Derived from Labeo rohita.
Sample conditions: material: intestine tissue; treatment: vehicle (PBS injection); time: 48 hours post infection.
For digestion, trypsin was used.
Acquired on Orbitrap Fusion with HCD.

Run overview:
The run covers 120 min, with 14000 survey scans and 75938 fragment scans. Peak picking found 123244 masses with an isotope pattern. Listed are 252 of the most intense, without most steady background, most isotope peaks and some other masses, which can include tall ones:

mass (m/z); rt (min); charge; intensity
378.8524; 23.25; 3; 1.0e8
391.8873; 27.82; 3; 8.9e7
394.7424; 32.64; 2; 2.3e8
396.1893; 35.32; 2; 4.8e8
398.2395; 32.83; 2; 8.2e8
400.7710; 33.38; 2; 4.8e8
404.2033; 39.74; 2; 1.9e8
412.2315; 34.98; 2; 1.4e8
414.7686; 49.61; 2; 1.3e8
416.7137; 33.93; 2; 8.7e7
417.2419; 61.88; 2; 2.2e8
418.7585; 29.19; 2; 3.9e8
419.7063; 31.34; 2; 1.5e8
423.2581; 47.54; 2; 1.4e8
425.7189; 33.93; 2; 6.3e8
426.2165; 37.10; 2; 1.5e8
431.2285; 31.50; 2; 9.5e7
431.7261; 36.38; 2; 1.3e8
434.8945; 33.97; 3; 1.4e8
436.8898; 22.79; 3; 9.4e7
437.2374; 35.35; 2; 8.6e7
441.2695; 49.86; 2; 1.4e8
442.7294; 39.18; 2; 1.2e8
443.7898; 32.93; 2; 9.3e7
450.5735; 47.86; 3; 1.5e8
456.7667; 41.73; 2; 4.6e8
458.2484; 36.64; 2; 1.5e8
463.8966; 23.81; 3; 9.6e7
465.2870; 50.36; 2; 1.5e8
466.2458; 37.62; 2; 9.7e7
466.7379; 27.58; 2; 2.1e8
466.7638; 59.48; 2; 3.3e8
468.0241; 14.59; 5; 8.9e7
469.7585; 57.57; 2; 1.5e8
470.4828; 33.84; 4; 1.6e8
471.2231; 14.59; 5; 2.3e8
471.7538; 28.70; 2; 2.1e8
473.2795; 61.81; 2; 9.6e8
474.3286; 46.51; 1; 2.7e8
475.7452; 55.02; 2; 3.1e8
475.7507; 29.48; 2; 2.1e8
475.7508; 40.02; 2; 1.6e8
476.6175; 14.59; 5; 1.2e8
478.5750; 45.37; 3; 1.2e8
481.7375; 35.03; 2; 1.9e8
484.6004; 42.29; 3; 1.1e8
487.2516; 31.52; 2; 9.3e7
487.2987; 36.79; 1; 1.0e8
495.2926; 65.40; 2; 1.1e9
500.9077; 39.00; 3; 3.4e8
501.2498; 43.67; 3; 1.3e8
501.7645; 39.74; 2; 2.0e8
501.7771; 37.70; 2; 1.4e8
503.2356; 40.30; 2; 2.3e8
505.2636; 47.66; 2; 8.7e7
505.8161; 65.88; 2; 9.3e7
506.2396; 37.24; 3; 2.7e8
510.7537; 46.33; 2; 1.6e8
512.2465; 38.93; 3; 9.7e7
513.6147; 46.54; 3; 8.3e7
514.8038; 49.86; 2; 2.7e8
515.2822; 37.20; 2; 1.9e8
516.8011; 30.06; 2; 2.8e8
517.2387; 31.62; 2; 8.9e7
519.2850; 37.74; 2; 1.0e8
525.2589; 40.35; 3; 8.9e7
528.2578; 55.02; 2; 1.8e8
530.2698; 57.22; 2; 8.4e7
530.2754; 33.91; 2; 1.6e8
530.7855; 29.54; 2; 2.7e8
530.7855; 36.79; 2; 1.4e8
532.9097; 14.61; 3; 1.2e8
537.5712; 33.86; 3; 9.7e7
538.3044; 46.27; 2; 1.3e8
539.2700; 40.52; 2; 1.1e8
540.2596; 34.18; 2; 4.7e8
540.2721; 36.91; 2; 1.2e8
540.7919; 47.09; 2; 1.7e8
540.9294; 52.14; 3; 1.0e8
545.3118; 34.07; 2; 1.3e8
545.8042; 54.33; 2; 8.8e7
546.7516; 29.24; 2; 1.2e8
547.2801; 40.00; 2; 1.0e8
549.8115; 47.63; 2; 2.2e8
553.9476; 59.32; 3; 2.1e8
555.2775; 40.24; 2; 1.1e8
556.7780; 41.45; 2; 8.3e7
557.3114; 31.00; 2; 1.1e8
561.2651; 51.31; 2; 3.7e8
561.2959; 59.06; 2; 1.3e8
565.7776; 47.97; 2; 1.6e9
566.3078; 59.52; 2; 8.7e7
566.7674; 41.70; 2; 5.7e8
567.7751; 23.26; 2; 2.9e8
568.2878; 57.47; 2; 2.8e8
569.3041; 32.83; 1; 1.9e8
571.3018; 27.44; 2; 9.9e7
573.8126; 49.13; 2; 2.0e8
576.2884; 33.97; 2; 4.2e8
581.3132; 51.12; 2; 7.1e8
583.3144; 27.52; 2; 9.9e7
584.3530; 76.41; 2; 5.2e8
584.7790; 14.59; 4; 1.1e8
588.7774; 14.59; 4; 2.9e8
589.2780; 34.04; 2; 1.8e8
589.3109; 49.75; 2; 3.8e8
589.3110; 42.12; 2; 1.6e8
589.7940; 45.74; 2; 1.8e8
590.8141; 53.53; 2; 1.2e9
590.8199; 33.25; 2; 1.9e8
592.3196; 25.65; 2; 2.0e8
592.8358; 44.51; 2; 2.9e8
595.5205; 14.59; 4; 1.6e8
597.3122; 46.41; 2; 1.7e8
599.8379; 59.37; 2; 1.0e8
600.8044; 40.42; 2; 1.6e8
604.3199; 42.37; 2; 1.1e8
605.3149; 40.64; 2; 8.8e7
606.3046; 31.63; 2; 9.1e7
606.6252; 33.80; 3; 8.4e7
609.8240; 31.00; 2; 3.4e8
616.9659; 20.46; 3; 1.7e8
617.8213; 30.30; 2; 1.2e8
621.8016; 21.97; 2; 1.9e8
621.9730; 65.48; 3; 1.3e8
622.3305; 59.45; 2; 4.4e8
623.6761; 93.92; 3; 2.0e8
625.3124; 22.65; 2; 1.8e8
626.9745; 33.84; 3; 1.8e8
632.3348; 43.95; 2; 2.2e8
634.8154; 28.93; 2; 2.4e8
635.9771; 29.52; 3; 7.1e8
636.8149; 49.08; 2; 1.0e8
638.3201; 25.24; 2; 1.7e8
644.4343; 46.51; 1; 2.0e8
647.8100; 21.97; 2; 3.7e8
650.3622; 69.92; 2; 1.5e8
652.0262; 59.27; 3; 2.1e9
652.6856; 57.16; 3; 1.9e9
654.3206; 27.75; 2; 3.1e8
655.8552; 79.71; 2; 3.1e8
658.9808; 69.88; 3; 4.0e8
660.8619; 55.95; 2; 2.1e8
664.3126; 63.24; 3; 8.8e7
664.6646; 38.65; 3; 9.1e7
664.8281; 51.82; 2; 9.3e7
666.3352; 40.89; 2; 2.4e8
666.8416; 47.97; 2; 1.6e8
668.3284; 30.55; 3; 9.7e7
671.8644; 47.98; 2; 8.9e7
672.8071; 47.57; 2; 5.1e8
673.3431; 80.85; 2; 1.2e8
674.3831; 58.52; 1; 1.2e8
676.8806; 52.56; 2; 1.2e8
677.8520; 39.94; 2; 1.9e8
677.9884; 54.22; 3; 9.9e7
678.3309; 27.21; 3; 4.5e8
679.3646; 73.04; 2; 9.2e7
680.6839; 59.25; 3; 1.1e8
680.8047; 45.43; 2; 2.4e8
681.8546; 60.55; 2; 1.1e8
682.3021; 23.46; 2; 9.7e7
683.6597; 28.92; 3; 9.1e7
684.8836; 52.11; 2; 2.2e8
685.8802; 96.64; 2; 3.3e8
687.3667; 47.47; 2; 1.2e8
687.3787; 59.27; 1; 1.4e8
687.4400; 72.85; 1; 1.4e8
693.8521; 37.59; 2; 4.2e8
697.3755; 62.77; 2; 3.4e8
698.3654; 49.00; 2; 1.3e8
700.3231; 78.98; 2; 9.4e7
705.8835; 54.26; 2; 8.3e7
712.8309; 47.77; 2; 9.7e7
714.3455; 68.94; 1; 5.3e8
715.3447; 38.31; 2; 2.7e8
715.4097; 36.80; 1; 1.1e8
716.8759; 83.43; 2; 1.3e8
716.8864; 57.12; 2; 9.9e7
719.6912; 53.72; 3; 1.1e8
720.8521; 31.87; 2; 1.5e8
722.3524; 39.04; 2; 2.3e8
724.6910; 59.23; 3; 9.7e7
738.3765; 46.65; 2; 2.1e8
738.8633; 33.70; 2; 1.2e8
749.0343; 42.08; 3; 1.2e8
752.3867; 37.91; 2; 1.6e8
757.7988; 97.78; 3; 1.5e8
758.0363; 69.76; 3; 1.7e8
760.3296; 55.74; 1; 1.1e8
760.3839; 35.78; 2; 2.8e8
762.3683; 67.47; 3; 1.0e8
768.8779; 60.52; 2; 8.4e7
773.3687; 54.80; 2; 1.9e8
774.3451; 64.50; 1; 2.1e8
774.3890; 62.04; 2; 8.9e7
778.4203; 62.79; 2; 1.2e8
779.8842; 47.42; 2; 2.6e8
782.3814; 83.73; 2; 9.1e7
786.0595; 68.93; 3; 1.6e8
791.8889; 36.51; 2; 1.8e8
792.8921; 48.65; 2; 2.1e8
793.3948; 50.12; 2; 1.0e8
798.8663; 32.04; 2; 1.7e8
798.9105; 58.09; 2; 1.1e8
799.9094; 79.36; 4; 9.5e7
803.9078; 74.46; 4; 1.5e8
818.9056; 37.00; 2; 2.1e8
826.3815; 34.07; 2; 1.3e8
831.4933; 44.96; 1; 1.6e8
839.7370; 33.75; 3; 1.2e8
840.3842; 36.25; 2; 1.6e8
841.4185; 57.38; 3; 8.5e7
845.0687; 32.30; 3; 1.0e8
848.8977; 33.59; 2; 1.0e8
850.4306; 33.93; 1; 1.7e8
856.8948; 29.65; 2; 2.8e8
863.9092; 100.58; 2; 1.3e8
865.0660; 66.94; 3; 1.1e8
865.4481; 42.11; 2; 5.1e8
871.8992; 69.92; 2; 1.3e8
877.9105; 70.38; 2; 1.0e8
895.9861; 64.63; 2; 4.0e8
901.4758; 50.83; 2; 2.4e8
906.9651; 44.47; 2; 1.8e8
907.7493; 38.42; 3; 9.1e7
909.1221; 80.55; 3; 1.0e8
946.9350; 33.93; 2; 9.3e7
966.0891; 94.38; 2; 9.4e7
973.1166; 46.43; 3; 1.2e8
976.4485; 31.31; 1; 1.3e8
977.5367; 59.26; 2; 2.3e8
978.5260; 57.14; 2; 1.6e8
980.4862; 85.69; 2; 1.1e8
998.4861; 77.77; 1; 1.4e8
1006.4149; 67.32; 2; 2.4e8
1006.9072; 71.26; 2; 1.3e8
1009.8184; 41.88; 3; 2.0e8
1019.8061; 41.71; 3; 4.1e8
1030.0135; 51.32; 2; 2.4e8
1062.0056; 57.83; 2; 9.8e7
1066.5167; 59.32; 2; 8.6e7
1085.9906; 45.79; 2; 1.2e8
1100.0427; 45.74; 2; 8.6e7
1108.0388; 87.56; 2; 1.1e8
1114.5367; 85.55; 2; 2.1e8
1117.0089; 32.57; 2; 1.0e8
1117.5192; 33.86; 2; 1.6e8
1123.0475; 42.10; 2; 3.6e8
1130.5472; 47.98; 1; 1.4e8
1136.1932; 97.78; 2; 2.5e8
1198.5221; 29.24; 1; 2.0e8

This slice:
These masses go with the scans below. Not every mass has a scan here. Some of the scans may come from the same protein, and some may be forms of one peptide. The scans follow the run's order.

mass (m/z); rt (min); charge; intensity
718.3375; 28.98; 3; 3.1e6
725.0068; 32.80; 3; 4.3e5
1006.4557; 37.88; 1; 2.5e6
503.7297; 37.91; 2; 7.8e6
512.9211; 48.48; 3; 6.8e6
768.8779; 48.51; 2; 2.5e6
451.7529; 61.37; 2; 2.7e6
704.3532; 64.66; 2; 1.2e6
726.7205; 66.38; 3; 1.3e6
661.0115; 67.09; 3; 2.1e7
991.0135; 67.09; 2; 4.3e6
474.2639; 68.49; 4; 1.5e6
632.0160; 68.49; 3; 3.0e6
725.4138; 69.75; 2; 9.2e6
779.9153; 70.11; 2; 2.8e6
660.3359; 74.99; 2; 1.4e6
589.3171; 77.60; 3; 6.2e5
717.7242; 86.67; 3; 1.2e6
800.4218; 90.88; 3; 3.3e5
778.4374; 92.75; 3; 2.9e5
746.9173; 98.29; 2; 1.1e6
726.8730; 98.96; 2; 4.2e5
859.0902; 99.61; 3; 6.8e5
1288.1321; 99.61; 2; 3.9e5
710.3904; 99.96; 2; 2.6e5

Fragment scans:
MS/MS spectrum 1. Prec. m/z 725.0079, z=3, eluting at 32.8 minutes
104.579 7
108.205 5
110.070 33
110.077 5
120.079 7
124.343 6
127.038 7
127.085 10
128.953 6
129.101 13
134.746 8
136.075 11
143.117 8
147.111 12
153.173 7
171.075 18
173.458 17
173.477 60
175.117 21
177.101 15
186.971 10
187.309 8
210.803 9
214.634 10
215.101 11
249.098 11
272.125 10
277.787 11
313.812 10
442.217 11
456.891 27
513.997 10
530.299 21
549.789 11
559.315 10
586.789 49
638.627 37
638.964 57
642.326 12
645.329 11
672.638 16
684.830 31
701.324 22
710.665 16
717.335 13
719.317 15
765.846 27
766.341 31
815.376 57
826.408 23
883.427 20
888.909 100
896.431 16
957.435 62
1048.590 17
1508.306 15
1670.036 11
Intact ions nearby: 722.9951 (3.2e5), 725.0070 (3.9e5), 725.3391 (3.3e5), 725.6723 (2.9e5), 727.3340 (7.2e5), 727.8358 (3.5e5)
Fragment annotation: no ion series assigned
Assignment: no reliable match

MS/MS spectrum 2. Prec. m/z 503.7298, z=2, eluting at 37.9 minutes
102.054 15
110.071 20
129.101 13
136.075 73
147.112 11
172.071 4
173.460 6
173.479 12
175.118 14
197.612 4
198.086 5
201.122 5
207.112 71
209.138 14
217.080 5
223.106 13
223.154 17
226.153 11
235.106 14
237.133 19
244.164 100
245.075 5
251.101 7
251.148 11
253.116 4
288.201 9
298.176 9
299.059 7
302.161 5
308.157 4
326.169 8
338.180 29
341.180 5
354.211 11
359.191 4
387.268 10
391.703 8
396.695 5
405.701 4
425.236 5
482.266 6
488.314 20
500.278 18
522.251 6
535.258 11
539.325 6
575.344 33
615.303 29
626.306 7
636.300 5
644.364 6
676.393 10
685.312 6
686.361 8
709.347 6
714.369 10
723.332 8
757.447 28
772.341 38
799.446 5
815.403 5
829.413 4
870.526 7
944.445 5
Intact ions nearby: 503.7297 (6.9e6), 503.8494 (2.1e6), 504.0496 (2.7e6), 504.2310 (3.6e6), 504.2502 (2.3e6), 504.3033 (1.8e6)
Fragment annotation:
147.11 y1 +K
244.16 y2 +P
359.19 y3 +D
522.25 y4 +Y
685.31 y5 +Y
772.34 y6 +S
235.11 b2 +AY
129.10 y1-H2O
226.15 y2-H2O
341.18 y3-H2O
253.12 y4-NH3 2+
207.11 a2
136.08 imm Y
Assignment: AYSYYDPK, probability 99%
Protein: Aspartate aminotransferase (ROHU_026356, A0A498MFS6)

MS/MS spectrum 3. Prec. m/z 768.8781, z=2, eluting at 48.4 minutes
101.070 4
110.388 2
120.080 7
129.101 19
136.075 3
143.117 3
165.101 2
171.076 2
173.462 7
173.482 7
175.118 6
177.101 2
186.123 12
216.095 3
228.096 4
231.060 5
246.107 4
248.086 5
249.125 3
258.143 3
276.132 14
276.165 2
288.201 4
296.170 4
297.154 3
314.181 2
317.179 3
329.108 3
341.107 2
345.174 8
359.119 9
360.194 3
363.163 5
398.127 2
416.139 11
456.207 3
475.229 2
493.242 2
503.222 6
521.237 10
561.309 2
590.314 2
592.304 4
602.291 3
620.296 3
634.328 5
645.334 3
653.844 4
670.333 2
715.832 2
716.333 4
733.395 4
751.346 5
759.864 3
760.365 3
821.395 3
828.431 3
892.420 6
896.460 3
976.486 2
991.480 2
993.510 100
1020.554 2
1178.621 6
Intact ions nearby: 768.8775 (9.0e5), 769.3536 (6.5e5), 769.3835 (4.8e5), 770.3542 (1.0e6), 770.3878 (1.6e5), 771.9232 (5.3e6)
Fragment annotation:
175.12 y1 +R
521.24 y4 +SC[Carbamidomethyl]V
634.33 y5 +L
733.40 y6 +V
896.46 y7 +Y
993.51 y8 +P
561.31 y9 2+ +K
1178.62 y10 +G
653.84 y11 2+ +Q
231.06 b2 +DD
359.12 b3 +Q
416.14 b4 +G
976.49 y8-NH3
645.33 y11-NH3 2+
341.11 b3-H2O
398.13 b4-H2O
759.86 precursor-H2O 2+
760.37 precursor-NH3 2+
186.12 internal-GK
314.18 internal-QGK
101.07 imm Q
136.08 imm Y
Assignment: DDQGKPYVLSC[Carbamidomethyl]VR, probability 99%
Protein: Aspartate aminotransferase (ROHU_026356, A0A498MFS6)

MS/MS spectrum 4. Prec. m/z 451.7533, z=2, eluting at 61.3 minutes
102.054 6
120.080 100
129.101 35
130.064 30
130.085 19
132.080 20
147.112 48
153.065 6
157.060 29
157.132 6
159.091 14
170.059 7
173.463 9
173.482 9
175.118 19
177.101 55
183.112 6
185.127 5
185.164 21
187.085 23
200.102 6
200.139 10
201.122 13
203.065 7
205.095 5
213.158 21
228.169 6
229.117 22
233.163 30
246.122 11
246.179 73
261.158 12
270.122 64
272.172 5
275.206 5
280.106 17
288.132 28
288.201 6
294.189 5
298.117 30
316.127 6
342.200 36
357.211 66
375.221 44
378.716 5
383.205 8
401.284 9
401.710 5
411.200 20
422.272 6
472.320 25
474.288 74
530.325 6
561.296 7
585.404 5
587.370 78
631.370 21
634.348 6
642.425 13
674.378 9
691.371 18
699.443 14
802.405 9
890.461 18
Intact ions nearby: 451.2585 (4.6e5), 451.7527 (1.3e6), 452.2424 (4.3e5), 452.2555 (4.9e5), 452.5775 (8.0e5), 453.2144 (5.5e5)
Fragment annotation:
147.11 y1 +K
246.18 y2 +V
375.22 y3 +E
474.29 y4 +V
587.37 y5 +L
294.19 y5 2+
316.13 b2 +EW
129.10 y1-H2O
130.09 y1-NH3
228.17 y2-H2O
357.21 y3-H2O
378.72 y6-NH3 2+
298.12 b2-H2O
411.20 b3-H2O
102.05 a1
288.13 a2
342.20 internal-LVE
159.09 imm W
Assignment: EWLVEVK, probability 98%
Protein: Aspartate aminotransferase (ROHU_026356, A0A498MFS6)

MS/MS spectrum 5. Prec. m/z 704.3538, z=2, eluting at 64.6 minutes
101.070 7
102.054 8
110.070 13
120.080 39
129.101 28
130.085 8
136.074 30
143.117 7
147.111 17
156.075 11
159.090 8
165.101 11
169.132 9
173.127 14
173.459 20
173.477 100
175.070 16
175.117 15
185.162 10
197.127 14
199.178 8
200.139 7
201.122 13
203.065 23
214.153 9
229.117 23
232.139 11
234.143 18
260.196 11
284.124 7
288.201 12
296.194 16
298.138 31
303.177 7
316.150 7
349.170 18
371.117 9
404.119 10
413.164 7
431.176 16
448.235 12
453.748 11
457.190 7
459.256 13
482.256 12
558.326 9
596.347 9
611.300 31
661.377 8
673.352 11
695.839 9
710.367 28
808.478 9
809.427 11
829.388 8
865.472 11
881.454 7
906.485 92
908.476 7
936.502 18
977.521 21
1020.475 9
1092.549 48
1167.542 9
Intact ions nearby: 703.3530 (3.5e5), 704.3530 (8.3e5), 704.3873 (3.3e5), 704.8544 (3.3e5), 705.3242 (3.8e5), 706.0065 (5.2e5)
Fragment annotation:
147.11 y1 +K
234.14 y2 +S
349.17 y3 +D
448.24 y4 +V
611.30 y5 +Y
710.37 y6 +V
809.43 y7 +V
906.49 y8 +P
453.75 y8 2+
977.52 y9 +A
1092.55 y10 +D
203.07 b2 +DS
316.15 b3 +I
431.18 b4 +D
129.10 y1-H2O
130.09 y1-NH3
298.14 b3-H2O
413.16 b4-H2O
175.07 a2
695.84 precursor-NH3 2+
169.13 internal-PV-CO
173.13 internal-SI-CO
197.13 internal-PV
201.12 internal-SI
229.12 internal-ID
284.12 internal-DAP
296.19 internal-PVV
459.26 internal-PVVY
558.33 internal-PVVYV
673.35 internal-PVVYVD
136.07 imm Y
Assignment: DSIDAPVVYVDSK, probability 99%
Protein: Glutathione hydrolase (H4Q32_007077, A0ABQ8MF34)

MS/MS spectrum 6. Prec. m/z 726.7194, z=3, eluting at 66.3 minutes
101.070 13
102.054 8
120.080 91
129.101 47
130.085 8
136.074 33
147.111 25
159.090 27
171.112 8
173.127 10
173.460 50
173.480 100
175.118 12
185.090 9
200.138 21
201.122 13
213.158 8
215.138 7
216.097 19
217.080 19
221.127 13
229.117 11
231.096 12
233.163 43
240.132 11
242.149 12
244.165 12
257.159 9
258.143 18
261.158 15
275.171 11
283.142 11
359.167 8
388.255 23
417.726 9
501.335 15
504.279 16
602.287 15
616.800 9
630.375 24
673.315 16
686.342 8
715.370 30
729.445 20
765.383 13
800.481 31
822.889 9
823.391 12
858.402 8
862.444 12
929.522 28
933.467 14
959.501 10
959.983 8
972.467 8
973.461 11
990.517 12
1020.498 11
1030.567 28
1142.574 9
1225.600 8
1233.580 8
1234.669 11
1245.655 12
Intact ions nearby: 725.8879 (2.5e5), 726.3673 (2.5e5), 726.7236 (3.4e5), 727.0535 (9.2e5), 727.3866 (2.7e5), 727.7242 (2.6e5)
Fragment annotation:
147.11 y1 +K
275.17 y2 +Q
388.26 y3 +I
501.34 y4 +I
630.38 y5 +E
729.45 y6 +V
800.48 y7 +A
929.52 y8 +E
1030.57 y9 +T
1245.66 y11 +SQ
959.50 y17 2+
261.16 b2 +FI
504.28 b4 +KD
715.37 b6 +PN
862.44 b7 +F
933.47 b8 +A
1020.50 b9 +S
129.10 y1-H2O
130.09 y1-NH3
257.16 y2-H2O
258.14 y2-NH3
616.80 b11-NH3 2+
233.16 a2
171.11 internal-AV
201.12 internal-VE-CO
216.10 internal-SQ
229.12 internal-VE
231.10 internal-TE
242.15 internal-IQ
359.17 internal-PNF
101.07 imm Q
102.05 imm E
120.08 imm F
Assignment: FIKDPNFASQTEAVEIIQK, probability 99%
Protein: Glutathione hydrolase (H4Q32_007077, A0ABQ8MF34)

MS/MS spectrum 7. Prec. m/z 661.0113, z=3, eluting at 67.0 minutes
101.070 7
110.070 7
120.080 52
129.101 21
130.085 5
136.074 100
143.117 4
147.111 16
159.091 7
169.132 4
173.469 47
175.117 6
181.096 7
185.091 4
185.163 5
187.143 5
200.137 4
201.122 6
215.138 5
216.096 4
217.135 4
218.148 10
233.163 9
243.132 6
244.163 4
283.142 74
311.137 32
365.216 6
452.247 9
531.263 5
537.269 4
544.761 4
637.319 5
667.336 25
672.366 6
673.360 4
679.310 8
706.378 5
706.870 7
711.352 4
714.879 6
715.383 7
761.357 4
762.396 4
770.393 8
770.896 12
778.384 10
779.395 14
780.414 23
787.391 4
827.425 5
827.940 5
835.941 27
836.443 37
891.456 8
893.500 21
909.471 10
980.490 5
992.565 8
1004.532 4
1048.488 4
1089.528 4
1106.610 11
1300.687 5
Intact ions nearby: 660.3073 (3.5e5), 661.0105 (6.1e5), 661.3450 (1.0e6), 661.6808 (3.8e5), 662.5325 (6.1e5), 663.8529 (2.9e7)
Fragment annotation:
147.11 y1 +K
218.15 y2 +A
365.22 y3 +F
452.25 y4 +S
667.34 y6 +SQ
780.41 y7 +L
893.50 y8 +L
992.57 y9 +V
1106.61 y10 +N
1300.69 y12 +GH
714.88 y13 2+ +Q
779.40 y14 2+ +E
835.94 y15 2+ +I
909.47 y16 2+ +F
311.14 b2 +YF
544.76 b9 2+
129.10 y1-H2O
130.09 y1-NH3
200.14 y2-H2O
201.12 y2-NH3
770.39 y14-H2O 2+
827.43 y15-NH3 2+
283.14 a2
215.14 internal-IE-CO
216.10 internal-SQ
243.13 internal-IE
101.07 imm Q
110.07 imm H
120.08 imm F
136.07 imm Y
715.38 y13 2+ M+1
770.90 y14-H2O 2+ M+1
836.44 y15 2+ M+1
Assignment: YFIEQGHNVLLSQSFAK, probability 99%
Protein: Aspartate aminotransferase (ROHU_026356, A0A498MFS6)

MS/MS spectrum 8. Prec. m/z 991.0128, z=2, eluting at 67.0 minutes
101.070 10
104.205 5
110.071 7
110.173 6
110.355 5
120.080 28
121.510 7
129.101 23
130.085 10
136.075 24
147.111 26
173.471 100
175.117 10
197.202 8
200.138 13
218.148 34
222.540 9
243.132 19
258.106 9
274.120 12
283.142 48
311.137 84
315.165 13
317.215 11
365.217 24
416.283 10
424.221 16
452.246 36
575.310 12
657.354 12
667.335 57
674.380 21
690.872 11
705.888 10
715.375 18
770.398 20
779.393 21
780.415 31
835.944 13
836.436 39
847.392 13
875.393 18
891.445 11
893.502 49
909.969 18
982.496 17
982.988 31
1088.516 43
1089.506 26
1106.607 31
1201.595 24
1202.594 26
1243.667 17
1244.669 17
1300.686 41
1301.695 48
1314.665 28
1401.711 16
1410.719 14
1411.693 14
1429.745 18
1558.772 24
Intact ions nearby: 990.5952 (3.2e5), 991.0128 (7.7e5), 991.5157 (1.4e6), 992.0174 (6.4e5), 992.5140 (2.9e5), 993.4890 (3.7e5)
Same neutral mass as scan 7, in a different charge state and at about the same time. Shared peaks include that scan's y4, y6, y7, y8, y10, y12, y14 2+ and y15 2+.
Fragment annotation:
147.11 y1 +K
218.15 y2 +A
365.22 y3 +F
452.25 y4 +S
667.34 y6 +SQ
780.42 y7 +L
893.50 y8 +L
1106.61 y10 +NV
1243.67 y11 +H
1300.69 y12 +G
779.39 y14 2+ +EQ
835.94 y15 2+ +I
311.14 b2 +YF
424.22 b3 +I
875.39 b7
1088.52 b9 +NV
1201.60 b10 +L
1314.67 b11 +L
1401.71 b12 +S
129.10 y1-H2O
130.09 y1-NH3
200.14 y2-H2O
1410.72 y13-H2O
1411.69 y13-NH3
705.89 y13-H2O 2+
770.40 y14-H2O 2+
283.14 a2
982.50 precursor-NH3 2+
243.13 internal-IE
258.11 internal-EQ
101.07 imm Q
110.07 imm H
120.08 imm F
136.08 imm Y
1202.59 b10 M+1
1244.67 y11 M+1
1301.70 y12 M+1
Assignment: YFIEQGHNVLLSQSFAK, probability 99%
Protein: Aspartate aminotransferase (ROHU_026356, A0A498MFS6)

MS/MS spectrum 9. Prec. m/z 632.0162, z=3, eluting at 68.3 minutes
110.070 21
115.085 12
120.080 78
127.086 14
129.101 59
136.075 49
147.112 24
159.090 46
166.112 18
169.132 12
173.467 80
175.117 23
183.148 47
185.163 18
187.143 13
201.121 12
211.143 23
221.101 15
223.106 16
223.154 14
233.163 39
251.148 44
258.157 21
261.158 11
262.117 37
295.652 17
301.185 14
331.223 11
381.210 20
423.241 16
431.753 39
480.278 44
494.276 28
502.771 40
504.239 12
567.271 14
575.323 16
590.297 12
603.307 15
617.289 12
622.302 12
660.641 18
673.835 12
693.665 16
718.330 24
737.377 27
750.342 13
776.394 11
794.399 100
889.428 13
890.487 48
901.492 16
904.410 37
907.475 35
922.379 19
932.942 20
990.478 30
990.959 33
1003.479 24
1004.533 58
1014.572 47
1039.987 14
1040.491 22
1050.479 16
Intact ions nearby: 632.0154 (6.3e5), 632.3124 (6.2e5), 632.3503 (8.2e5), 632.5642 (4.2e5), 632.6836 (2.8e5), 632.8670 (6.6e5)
Fragment annotation:
147.11 y1 +K
381.21 y3 +FS
567.27 y5 +AD
737.38 y7 +GL
794.40 y8 +G
907.48 y9 +I
1004.53 y10 +P
502.77 y10 2+
890.49 b7
494.28 b8 2+ +P
129.10 y1-H2O
776.39 y8-H2O
120.08 imm F
136.08 imm Y
Assignment: KLDKEYLPIGGLADFSK, probability 90%
Protein: Aspartate aminotransferase (ROHU_026356, A0A498MFS6)
Another precursor seems to contribute: FNVWDVGGQDK (2+, m/z 632.80): b2 262.12, y5 504.24, y6 603.31, y7 718.33, y8 904.41, y9 1003.48

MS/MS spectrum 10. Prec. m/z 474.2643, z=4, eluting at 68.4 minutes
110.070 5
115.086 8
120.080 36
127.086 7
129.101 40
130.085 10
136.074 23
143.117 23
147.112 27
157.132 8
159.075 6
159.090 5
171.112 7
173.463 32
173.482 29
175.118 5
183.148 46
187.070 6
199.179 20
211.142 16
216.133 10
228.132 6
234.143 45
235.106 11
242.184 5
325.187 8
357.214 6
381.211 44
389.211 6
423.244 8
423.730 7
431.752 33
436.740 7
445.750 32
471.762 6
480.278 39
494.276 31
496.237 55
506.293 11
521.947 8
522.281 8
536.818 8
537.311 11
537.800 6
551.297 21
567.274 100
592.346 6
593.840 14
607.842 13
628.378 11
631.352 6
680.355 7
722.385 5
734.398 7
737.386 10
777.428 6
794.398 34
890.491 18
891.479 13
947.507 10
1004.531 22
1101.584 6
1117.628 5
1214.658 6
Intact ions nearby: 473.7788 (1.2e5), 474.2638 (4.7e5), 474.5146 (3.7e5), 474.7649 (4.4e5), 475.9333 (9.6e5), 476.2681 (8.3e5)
The same neutral mass as scan 9, in a different charge state and at about the same time. Recurring here: that scan's b7, b8 2+, y1, y3, y5, y7, y8 and y10.
Fragment annotation:
147.11 y1 +K
234.14 y2 +S
381.21 y3 +F
496.24 y4 +D
567.27 y5 +A
680.36 y6 +L
737.39 y7 +G
794.40 y8 +G
1004.53 y10 +PI
1117.63 y11 +L
242.18 b2 +KL
357.21 b3 +D
389.21 b6 2+ +KEY
890.49 b7 +L
445.75 b7 2+
494.28 b8 2+ +P
1214.66 b11 +IGG
607.84 b11 2+
129.10 y1-H2O
130.09 y1-NH3
216.13 y2-H2O
436.74 b7-H2O 2+
947.51 precursor 2+
143.12 internal-IG-CO
159.08 internal-AD-CO
171.11 internal-IG
183.15 internal-LP-CO
187.07 internal-AD
211.14 internal-LP
228.13 internal-IGG
235.11 internal-FS
325.19 internal-PIGG
120.08 imm F
136.07 imm Y
Assignment: KLDKEYLPIGGLADFSK, probability 99%
Protein: Aspartate aminotransferase (ROHU_026356, A0A498MFS6)

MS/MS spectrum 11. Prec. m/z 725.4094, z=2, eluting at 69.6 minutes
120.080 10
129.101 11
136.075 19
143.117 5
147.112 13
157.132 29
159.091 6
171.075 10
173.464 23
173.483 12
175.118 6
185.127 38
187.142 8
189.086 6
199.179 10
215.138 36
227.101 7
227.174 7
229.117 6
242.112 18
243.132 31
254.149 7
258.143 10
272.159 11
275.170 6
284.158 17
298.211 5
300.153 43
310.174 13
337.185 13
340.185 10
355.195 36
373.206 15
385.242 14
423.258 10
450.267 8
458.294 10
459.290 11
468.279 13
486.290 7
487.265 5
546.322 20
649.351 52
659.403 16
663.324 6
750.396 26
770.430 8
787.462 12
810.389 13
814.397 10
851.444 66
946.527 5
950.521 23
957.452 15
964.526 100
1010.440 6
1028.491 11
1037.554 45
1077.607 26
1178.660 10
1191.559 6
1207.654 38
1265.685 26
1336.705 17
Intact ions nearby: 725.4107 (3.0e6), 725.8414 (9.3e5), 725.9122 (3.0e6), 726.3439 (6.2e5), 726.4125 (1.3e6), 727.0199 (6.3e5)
Fragment annotation:
147.11 y1 +K
310.17 y2 +Y
423.26 y3 +L
649.35 y5 +PE
750.40 y6 +T
851.44 y7 +T
964.53 y8 +L
1077.61 y9 +I
1178.66 y10 +T
1265.69 y11 +S
185.13 b2 +IA
272.16 b3 +S
373.21 b4 +T
486.29 b5 +I
129.10 y1-H2O
946.53 y8-H2O
254.15 b3-H2O
355.20 b4-H2O
468.28 b5-H2O
157.13 a2
458.29 a5
171.08 internal-ST-H2O
187.14 internal-TI-CO
189.09 internal-ST
199.18 internal-IL-CO
215.14 internal-TI
227.10 internal-PE
227.17 internal-IL
340.19 internal-PEL
136.08 imm Y
Assignment: IASTILTTPELYK, probability 90%
Protein: Aspartate aminotransferase (ROHU_026356, A0A498MFS6)
Another precursor seems to contribute: IEGLSYQLSALQK (2+, m/z 725.40): b2 243.13, y2 275.17, b3 300.15, y4 459.29, y5 546.32, y6 659.40, y7 787.46, y8 950.52, y9 1037.55, y11 1207.65, y12 1336.71

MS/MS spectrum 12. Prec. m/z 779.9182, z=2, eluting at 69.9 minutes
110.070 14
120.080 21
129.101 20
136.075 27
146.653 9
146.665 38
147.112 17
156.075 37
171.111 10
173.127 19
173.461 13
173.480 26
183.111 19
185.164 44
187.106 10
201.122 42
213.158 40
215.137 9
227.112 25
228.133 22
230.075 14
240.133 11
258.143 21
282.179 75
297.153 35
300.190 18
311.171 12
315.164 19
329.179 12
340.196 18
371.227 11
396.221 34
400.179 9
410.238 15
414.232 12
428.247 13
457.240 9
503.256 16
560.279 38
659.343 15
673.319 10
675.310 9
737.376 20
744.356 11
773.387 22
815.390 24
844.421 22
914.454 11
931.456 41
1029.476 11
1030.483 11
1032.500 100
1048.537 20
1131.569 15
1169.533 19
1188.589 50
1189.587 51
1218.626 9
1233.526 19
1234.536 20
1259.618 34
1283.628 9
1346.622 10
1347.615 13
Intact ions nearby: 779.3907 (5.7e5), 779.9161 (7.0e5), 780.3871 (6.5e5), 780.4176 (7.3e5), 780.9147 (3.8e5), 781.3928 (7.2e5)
Fragment annotation:
156.08 y1 +H
227.11 y2 +A
340.20 y3 +L
503.26 y4 +Y
560.28 y5 +G
659.34 y6 +V
773.39 y7 +N
844.42 y8 +A
931.46 y9 +S
1032.50 y10 +T
1131.57 y11 +V
1188.59 y12 +G
1259.62 y13 +A
201.12 b2 +IS
300.19 b3 +V
371.23 b4 +A
428.25 b5 +G
183.11 b2-H2O
282.18 b3-H2O
410.24 b5-H2O
173.13 a2
171.11 internal-VA
187.11 internal-SV
228.13 internal-VAG
240.13 internal-SVA-H2O
258.14 internal-SVA
315.16 internal-SVAG
329.18 internal-AGVT
110.07 imm H
136.08 imm Y
1189.59 y12 M+1
Assignment: ISVAGVTSANVGYLAH, probability 99%
Protein: Aspartate aminotransferase (ROHU_026356, A0A498MFS6)

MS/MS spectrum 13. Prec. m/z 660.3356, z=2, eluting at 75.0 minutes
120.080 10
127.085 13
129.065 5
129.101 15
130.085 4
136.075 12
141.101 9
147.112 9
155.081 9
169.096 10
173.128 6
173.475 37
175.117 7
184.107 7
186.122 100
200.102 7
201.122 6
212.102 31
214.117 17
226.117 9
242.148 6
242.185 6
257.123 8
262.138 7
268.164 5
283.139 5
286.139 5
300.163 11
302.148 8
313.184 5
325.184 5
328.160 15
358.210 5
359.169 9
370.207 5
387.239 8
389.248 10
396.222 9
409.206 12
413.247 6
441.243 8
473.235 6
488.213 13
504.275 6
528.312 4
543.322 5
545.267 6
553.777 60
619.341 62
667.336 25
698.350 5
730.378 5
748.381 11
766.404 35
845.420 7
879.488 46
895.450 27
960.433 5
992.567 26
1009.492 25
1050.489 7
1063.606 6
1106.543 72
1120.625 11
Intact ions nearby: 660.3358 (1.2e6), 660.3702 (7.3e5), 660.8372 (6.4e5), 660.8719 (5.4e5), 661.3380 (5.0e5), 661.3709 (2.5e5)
Fragment annotation:
147.11 y1 +K
262.14 y2 +D
409.21 y3 +F
619.34 y5 +PL
748.38 y6 +E
895.45 y7 +F
1009.49 y8 +N
1106.54 y9 +P
553.78 y9 2+
214.12 b2 +NV
129.10 y1-H2O
130.09 y1-NH3
504.28 y4-H2O
730.38 y6-H2O
545.27 y9-NH3 2+
186.12 a2
184.11 internal-PN-CO
212.10 internal-PN
358.21 internal-PLF
359.17 internal-PNF
473.24 internal-PLFD
488.21 internal-PNFE
698.35 internal-PNFEPL
120.08 imm F
Assignment: NVPNFEPLFDK, probability 99%
Protein: Glutathione hydrolase (H4Q32_007077, A0ABQ8MF34)
Another precursor seems to contribute: GAAGALLVYDITR (2+, m/z 660.37): b2 129.07, y1 175.12, b3 200.10, b4 257.12, b5 328.16, y3 389.25, b6 441.24, y5 667.34, y6 766.40, y7 879.49, y8 992.57, y9 1063.61, y10 1120.63

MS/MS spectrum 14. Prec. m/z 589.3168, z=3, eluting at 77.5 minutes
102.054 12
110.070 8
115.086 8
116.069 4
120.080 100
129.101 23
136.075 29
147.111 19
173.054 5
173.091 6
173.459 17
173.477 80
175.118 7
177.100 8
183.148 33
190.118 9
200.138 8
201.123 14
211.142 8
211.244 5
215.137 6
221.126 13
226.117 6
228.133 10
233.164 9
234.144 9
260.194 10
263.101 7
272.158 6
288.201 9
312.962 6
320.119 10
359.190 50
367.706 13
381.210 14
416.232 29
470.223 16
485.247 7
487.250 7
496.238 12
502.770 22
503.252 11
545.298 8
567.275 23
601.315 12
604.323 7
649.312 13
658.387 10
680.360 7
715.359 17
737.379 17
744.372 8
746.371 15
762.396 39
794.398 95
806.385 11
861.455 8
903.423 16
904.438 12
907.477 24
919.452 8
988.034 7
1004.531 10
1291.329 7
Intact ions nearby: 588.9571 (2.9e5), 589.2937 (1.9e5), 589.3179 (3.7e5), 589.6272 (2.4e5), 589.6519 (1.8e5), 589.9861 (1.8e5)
Compared with scan 9, the neutral mass is about 128.10 Da lighter. The peaks in common include scan 9's y1, y3, y5, y7, y8, y9, y10 and y10 2+. Moved by the same mass: scan 9's b7 to 762.40 (b6 here).
Fragment annotation:
147.11 y1 +K
234.14 y2 +S
381.21 y3 +F
496.24 y4 +D
567.28 y5 +A
680.36 y6 +L
737.38 y7 +G
794.40 y8 +G
907.48 y9 +I
1004.53 y10 +P
502.77 y10 2+
649.31 b5
762.40 b6 +L
129.10 y1-H2O
201.12 a2
183.15 internal-LP-CO
211.14 internal-LP
228.13 internal-IGG
263.10 internal-DF
102.05 imm E
120.08 imm F
136.08 imm Y
Assignment: LDKEYLPIGGLADFSK, probability 99%
Protein: Aspartate aminotransferase (ROHU_026356, A0A498MFS6)
Another precursor seems to contribute: FLHSFVDGFNLEPDK (3+, m/z 588.96): y3 359.19, b4 485.25, y5 601.32, y6 715.36, b8 903.42

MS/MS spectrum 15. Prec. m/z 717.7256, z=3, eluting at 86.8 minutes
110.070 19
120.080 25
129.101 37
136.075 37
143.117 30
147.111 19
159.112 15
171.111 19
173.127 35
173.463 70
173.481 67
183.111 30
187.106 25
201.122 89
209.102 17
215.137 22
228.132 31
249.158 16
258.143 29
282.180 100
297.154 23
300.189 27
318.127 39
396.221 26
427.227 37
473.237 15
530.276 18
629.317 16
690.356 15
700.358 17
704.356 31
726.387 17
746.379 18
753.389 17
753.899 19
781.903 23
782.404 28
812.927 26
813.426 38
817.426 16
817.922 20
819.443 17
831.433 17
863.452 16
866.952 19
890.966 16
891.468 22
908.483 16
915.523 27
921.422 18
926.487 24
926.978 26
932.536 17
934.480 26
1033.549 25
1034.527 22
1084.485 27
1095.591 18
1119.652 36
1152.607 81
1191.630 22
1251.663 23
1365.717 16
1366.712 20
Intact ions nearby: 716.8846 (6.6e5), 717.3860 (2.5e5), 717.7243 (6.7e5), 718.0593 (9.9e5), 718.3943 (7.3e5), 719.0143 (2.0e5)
Against scan 12, the neutral mass is about 592.33 Da heavier. The peaks in common include that scan's b2 and b3. Shifted by that mass: scan 12's y2 to 819.44 (y8 here), y3 to 932.54 (y9 here), y4 to 1095.59 (y10 here), y5 to 1152.61 (y11 here), y6 to 1251.66 (y12 here).
Fragment annotation:
427.23 y4
819.44 y8
932.54 y9 +L
1095.59 y10 +Y
1152.61 y11 +G
1251.66 y12 +V
1365.72 y13 +N
812.93 y16 2+ +TSA
890.97 y18 2+ +GV
926.49 y19 2+ +A
201.12 b2 +IS
300.19 b3 +V
753.39 y15-H2O 2+
183.11 b2-H2O
282.18 b3-H2O
173.13 a2
228.13 internal-VAG
258.14 internal-SVA
110.07 imm H
136.08 imm Y
813.43 y16 2+ M+1
891.47 y18 2+ M+1
1366.71 y13 M+1
Assignment: ISVAGVTSANVGYLAHAIHAVT, probability 99%
Protein: Aspartate aminotransferase (ROHU_026356, A0A498MFS6)

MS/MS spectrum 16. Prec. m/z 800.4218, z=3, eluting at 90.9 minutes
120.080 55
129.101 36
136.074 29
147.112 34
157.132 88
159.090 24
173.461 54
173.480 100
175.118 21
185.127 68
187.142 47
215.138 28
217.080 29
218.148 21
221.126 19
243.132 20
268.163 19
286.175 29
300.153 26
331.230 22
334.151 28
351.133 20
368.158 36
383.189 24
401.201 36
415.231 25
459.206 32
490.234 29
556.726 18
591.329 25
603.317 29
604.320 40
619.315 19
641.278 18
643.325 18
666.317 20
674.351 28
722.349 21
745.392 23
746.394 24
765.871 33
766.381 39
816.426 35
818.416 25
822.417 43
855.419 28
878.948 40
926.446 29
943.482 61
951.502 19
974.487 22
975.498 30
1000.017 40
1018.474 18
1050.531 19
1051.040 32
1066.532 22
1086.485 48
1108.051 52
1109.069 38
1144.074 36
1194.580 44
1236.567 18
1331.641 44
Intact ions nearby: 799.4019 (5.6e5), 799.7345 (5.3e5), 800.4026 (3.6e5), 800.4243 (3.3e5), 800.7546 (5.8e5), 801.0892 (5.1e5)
Fragment annotation:
147.11 y1 +K
218.15 y2 +A
331.23 y3 +L
604.32 y6 +TGD
951.50 y9 +ALY
1066.53 y10 +D
1194.58 y12 +GA
1331.64 y13 +H
666.32 y13 2+
765.87 y15 2+ +AQ
822.42 y16 2+ +I
878.95 y17 2+ +I
943.48 y18 2+ +E
1000.02 y19 2+ +L
1050.53 y20 2+ +T
1108.05 y21 2+ +D
185.13 b2 +LA
300.15 b3 +D
401.20 b4 +T
643.33 b6 +LE
603.32 b11 2+
129.10 y1-H2O
243.13 y5-H2O 2+
383.19 b4-H2O
157.13 a2
459.21 internal-DTLE
136.07 imm Y
1051.04 y20 2+ M+1
Assignment: LADTLEIIAQHGADALYTGDLAK, probability 99%
Protein: Glutathione hydrolase (H4Q32_007077, A0ABQ8MF34)
Another precursor seems to contribute: KSWESLSEAFSVASAAAALSNNR (3+, m/z 799.40): y1 175.12, y4 490.23, y6 674.35, y8 816.43, y10 974.49, b9 1018.47

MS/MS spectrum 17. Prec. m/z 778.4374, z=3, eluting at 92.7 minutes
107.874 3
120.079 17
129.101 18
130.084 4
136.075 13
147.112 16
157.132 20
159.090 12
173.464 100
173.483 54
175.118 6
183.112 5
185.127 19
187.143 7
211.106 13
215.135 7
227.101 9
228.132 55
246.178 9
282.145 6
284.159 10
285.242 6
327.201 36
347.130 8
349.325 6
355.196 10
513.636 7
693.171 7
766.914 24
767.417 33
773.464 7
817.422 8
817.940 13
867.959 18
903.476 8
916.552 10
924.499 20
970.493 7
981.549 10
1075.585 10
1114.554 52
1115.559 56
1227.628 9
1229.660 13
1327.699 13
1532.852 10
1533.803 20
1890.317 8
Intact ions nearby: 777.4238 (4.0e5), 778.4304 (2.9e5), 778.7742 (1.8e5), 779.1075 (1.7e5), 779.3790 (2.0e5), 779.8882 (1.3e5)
Fragment annotation:
147.11 y1 +K
246.18 y2 +V
766.91 y12 2+
867.96 y14 2+ +TT
924.50 y15 2+ +L
185.13 b2 +IA
129.10 y1-H2O
130.08 y1-NH3
355.20 b4-H2O
157.13 a2
136.08 imm Y
159.09 imm W
767.42 y12 2+ M+1
Assignment: IASTILTTPELYKEWLVEVK, probability 90%
Protein: Aspartate aminotransferase (ROHU_026356, A0A498MFS6)

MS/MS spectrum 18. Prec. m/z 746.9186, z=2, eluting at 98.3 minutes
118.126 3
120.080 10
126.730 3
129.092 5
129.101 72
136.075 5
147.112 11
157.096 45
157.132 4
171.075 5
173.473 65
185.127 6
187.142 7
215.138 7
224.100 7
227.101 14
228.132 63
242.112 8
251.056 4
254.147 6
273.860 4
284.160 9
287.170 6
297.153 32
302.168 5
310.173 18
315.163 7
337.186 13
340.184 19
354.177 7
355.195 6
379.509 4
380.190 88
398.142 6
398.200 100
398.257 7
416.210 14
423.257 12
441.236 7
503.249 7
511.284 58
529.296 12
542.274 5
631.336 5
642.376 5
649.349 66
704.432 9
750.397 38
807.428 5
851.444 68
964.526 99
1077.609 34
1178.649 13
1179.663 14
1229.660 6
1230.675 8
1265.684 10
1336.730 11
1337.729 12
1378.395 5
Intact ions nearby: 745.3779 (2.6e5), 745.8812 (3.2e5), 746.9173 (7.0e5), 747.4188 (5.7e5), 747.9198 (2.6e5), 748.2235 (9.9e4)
Against scan 11, the neutral mass is about 43.02 Da heavier. The peaks in common include scan 11's y3, y5, y6, y7, y8, y9, y10 and y11. Moved by the same mass: scan 11's b5 to 529.30.
Fragment annotation:
147.11 y1 +K
310.17 y2 +Y
423.26 y3 +L
649.35 y5 +PE
750.40 y6 +T
851.44 y7 +T
964.53 y8 +L
1077.61 y9 +I
1178.65 y10 +T
1265.68 y11 +S
1336.73 y12 +A
157.10 b1 +[Carbamyl]-I
228.13 b2 +A
315.16 b3 +S
416.21 b4 +T
529.30 b5 +I
642.38 b6 +L
631.34 y5-H2O
297.15 b3-H2O
398.20 b4-H2O
511.28 b5-H2O
129.10 a1
287.17 a3
187.14 internal-TI-CO
215.14 internal-TI
227.10 internal-PE
284.16 internal-STI-H2O
302.17 internal-STI
340.18 internal-PEL
503.25 internal-PELY
136.08 imm Y
1337.73 y12 M+1
Assignment: [Carbamyl]-IASTILTTPELYK, probability 90%
Protein: Aspartate aminotransferase (ROHU_026356, A0A498MFS6)

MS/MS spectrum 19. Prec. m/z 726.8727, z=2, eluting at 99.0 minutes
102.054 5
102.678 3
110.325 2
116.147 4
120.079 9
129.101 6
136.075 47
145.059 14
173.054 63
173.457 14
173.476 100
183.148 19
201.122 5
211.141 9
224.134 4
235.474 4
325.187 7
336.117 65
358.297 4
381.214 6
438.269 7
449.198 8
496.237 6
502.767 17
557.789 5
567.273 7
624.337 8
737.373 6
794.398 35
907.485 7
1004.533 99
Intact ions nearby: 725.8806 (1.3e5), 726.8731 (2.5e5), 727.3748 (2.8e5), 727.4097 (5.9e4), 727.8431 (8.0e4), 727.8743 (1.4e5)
Relative to scan 14, this peptide measures about 313.20 Da lighter. The peaks in common include that scan's y3, y4, y5, y7, y8, y9, y10 and y10 2+. Moved by the same mass: scan 14's b5 to 336.12 (b2 here), b6 to 449.20 (b3 here).
Fragment annotation:
381.21 y3 +FSK
496.24 y4 +D
567.27 y5 +A
737.37 y7 +GL
794.40 y8 +G
907.49 y9 +I
1004.53 y10 +P
502.77 y10 2+
173.05 b1 +[Carbamyl]-E
336.12 b2 +Y
449.20 b3 +L
129.10 y1-H2O
145.06 a1
183.15 internal-LP-CO
211.14 internal-LP
325.19 internal-PIGG
438.27 internal-PIGGL
102.05 imm E
120.08 imm F
136.08 imm Y
Assignment: [Carbamyl]-EYLPIGGLADFSK, probability 90%
Protein: Aspartate aminotransferase (ROHU_026356, A0A498MFS6)

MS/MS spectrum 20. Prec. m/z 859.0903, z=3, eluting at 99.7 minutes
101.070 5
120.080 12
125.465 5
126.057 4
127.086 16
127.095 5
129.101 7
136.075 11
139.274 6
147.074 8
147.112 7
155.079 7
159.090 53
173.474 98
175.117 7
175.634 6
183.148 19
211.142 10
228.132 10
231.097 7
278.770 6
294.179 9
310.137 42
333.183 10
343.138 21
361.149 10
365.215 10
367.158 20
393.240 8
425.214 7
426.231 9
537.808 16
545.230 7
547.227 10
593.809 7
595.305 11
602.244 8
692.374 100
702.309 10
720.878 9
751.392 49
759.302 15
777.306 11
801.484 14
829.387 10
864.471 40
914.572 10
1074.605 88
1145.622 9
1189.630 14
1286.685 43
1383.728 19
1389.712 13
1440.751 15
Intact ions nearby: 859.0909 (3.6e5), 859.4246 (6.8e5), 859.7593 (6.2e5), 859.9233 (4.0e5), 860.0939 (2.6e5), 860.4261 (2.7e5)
Fragment annotation:
147.11 y1 +K
294.18 y2 +F
365.22 y3 +A
595.31 y5 +TE
751.39 y7 +GV
864.47 y8 +L
1074.61 y10 +PI
537.81 y10 2+
1189.63 y11 +D
1286.69 y12 +P
1383.73 y13 +P
692.37 y13 2+
1440.75 y14 +G
720.88 y14 2+
361.15 b3 +SSW
547.23 b4 +W
777.31 b6 +TE
129.10 y1-H2O
343.14 b3-H2O
759.30 b6-H2O
147.07 a2
127.09 internal-GP-CO
155.08 internal-GP
183.15 internal-PI-CO
211.14 internal-PI
228.13 internal-VQ
231.10 internal-TE
310.14 internal-PPD
367.16 internal-GPPD
101.07 imm Q
120.08 imm F
159.09 imm W
Assignment: SSWWTEVQMGPPDPILGVTEAFK, probability 99%
Protein: Aspartate aminotransferase (ROHU_026356, A0A498MFS6)

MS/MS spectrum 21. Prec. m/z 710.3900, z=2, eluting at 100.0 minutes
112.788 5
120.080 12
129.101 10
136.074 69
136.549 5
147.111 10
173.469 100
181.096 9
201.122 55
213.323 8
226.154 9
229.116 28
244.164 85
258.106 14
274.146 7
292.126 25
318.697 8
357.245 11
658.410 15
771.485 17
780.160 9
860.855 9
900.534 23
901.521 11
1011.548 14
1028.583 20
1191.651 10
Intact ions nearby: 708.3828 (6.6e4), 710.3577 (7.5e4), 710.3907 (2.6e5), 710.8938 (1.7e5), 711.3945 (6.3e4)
Fragment annotation:
147.11 y1 +K
244.16 y2 +P
357.25 y3 +I
658.41 y6 +STL
771.49 y7 +L
900.53 y8 +E
1028.58 y9 +Q
1191.65 y10 +Y
229.12 b2 +DL
129.10 y1-H2O
226.15 y2-H2O
1011.55 y9-NH3
201.12 a2
258.11 internal-QE
292.13 internal-YQ
136.07 imm Y
Assignment: DLYQELSTLIPK, probability 99%
Protein: Integrin beta (ROHU_001999, A0A498P003)

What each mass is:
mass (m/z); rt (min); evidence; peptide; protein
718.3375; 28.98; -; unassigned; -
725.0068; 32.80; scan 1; unassigned; -
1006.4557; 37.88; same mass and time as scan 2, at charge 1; AYSYYDPK; Aspartate aminotransferase (A0A498MFS6)
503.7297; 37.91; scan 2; AYSYYDPK; Aspartate aminotransferase (A0A498MFS6)
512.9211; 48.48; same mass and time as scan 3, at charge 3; DDQGKPYVLSC[Carbamidomethyl]VR; Aspartate aminotransferase (A0A498MFS6)
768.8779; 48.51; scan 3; DDQGKPYVLSC[Carbamidomethyl]VR; Aspartate aminotransferase (A0A498MFS6)
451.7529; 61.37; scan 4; EWLVEVK; Aspartate aminotransferase (A0A498MFS6)
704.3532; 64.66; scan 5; DSIDAPVVYVDSK; Glutathione hydrolase (A0ABQ8MF34)
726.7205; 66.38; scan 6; FIKDPNFASQTEAVEIIQK; Glutathione hydrolase (A0ABQ8MF34)
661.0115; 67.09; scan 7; YFIEQGHNVLLSQSFAK; Aspartate aminotransferase (A0A498MFS6)
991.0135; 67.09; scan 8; YFIEQGHNVLLSQSFAK; Aspartate aminotransferase (A0A498MFS6)
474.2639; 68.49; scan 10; KLDKEYLPIGGLADFSK; Aspartate aminotransferase (A0A498MFS6)
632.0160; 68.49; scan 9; KLDKEYLPIGGLADFSK; Aspartate aminotransferase (A0A498MFS6)
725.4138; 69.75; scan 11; IASTILTTPELYK; Aspartate aminotransferase (A0A498MFS6)
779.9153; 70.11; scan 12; ISVAGVTSANVGYLAH; Aspartate aminotransferase (A0A498MFS6)
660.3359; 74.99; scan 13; NVPNFEPLFDK; Glutathione hydrolase (A0ABQ8MF34)
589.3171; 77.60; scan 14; LDKEYLPIGGLADFSK; Aspartate aminotransferase (A0A498MFS6)
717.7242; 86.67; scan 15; ISVAGVTSANVGYLAHAIHAVT; Aspartate aminotransferase (A0A498MFS6)
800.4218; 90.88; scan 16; LADTLEIIAQHGADALYTGDLAK; Glutathione hydrolase (A0ABQ8MF34)
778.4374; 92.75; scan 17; IASTILTTPELYKEWLVEVK; Aspartate aminotransferase (A0A498MFS6)
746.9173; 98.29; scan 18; [Carbamyl]-IASTILTTPELYK; Aspartate aminotransferase (A0A498MFS6)
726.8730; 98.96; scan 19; [Carbamyl]-EYLPIGGLADFSK; Aspartate aminotransferase (A0A498MFS6)
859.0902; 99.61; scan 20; SSWWTEVQMGPPDPILGVTEAFK; Aspartate aminotransferase (A0A498MFS6)
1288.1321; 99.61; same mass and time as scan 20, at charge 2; SSWWTEVQMGPPDPILGVTEAFK; Aspartate aminotransferase (A0A498MFS6)
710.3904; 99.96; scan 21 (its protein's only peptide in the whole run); DLYQELSTLIPK; Integrin beta (A0A498P003) (rests on one peptide)

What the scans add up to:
- Scans 2, 3, 4, 7, 8, 9, 10, 11, 12, 14, 15, 17, 18, 19 and 20: 12 peptides of Aspartate aminotransferase (ROHU_026356, A0A498MFS6). These scans cover residues 28-50, 67-79, 89-105, 189-196, 239-255, 302-321 and 367-388 of its 389 residues.
- Scans 5, 6, 13 and 16: 4 peptides of Glutathione hydrolase (H4Q32_007077, A0ABQ8MF34). These scans cover residues 433-455, 547-565 and 701-724 of its 773 residues.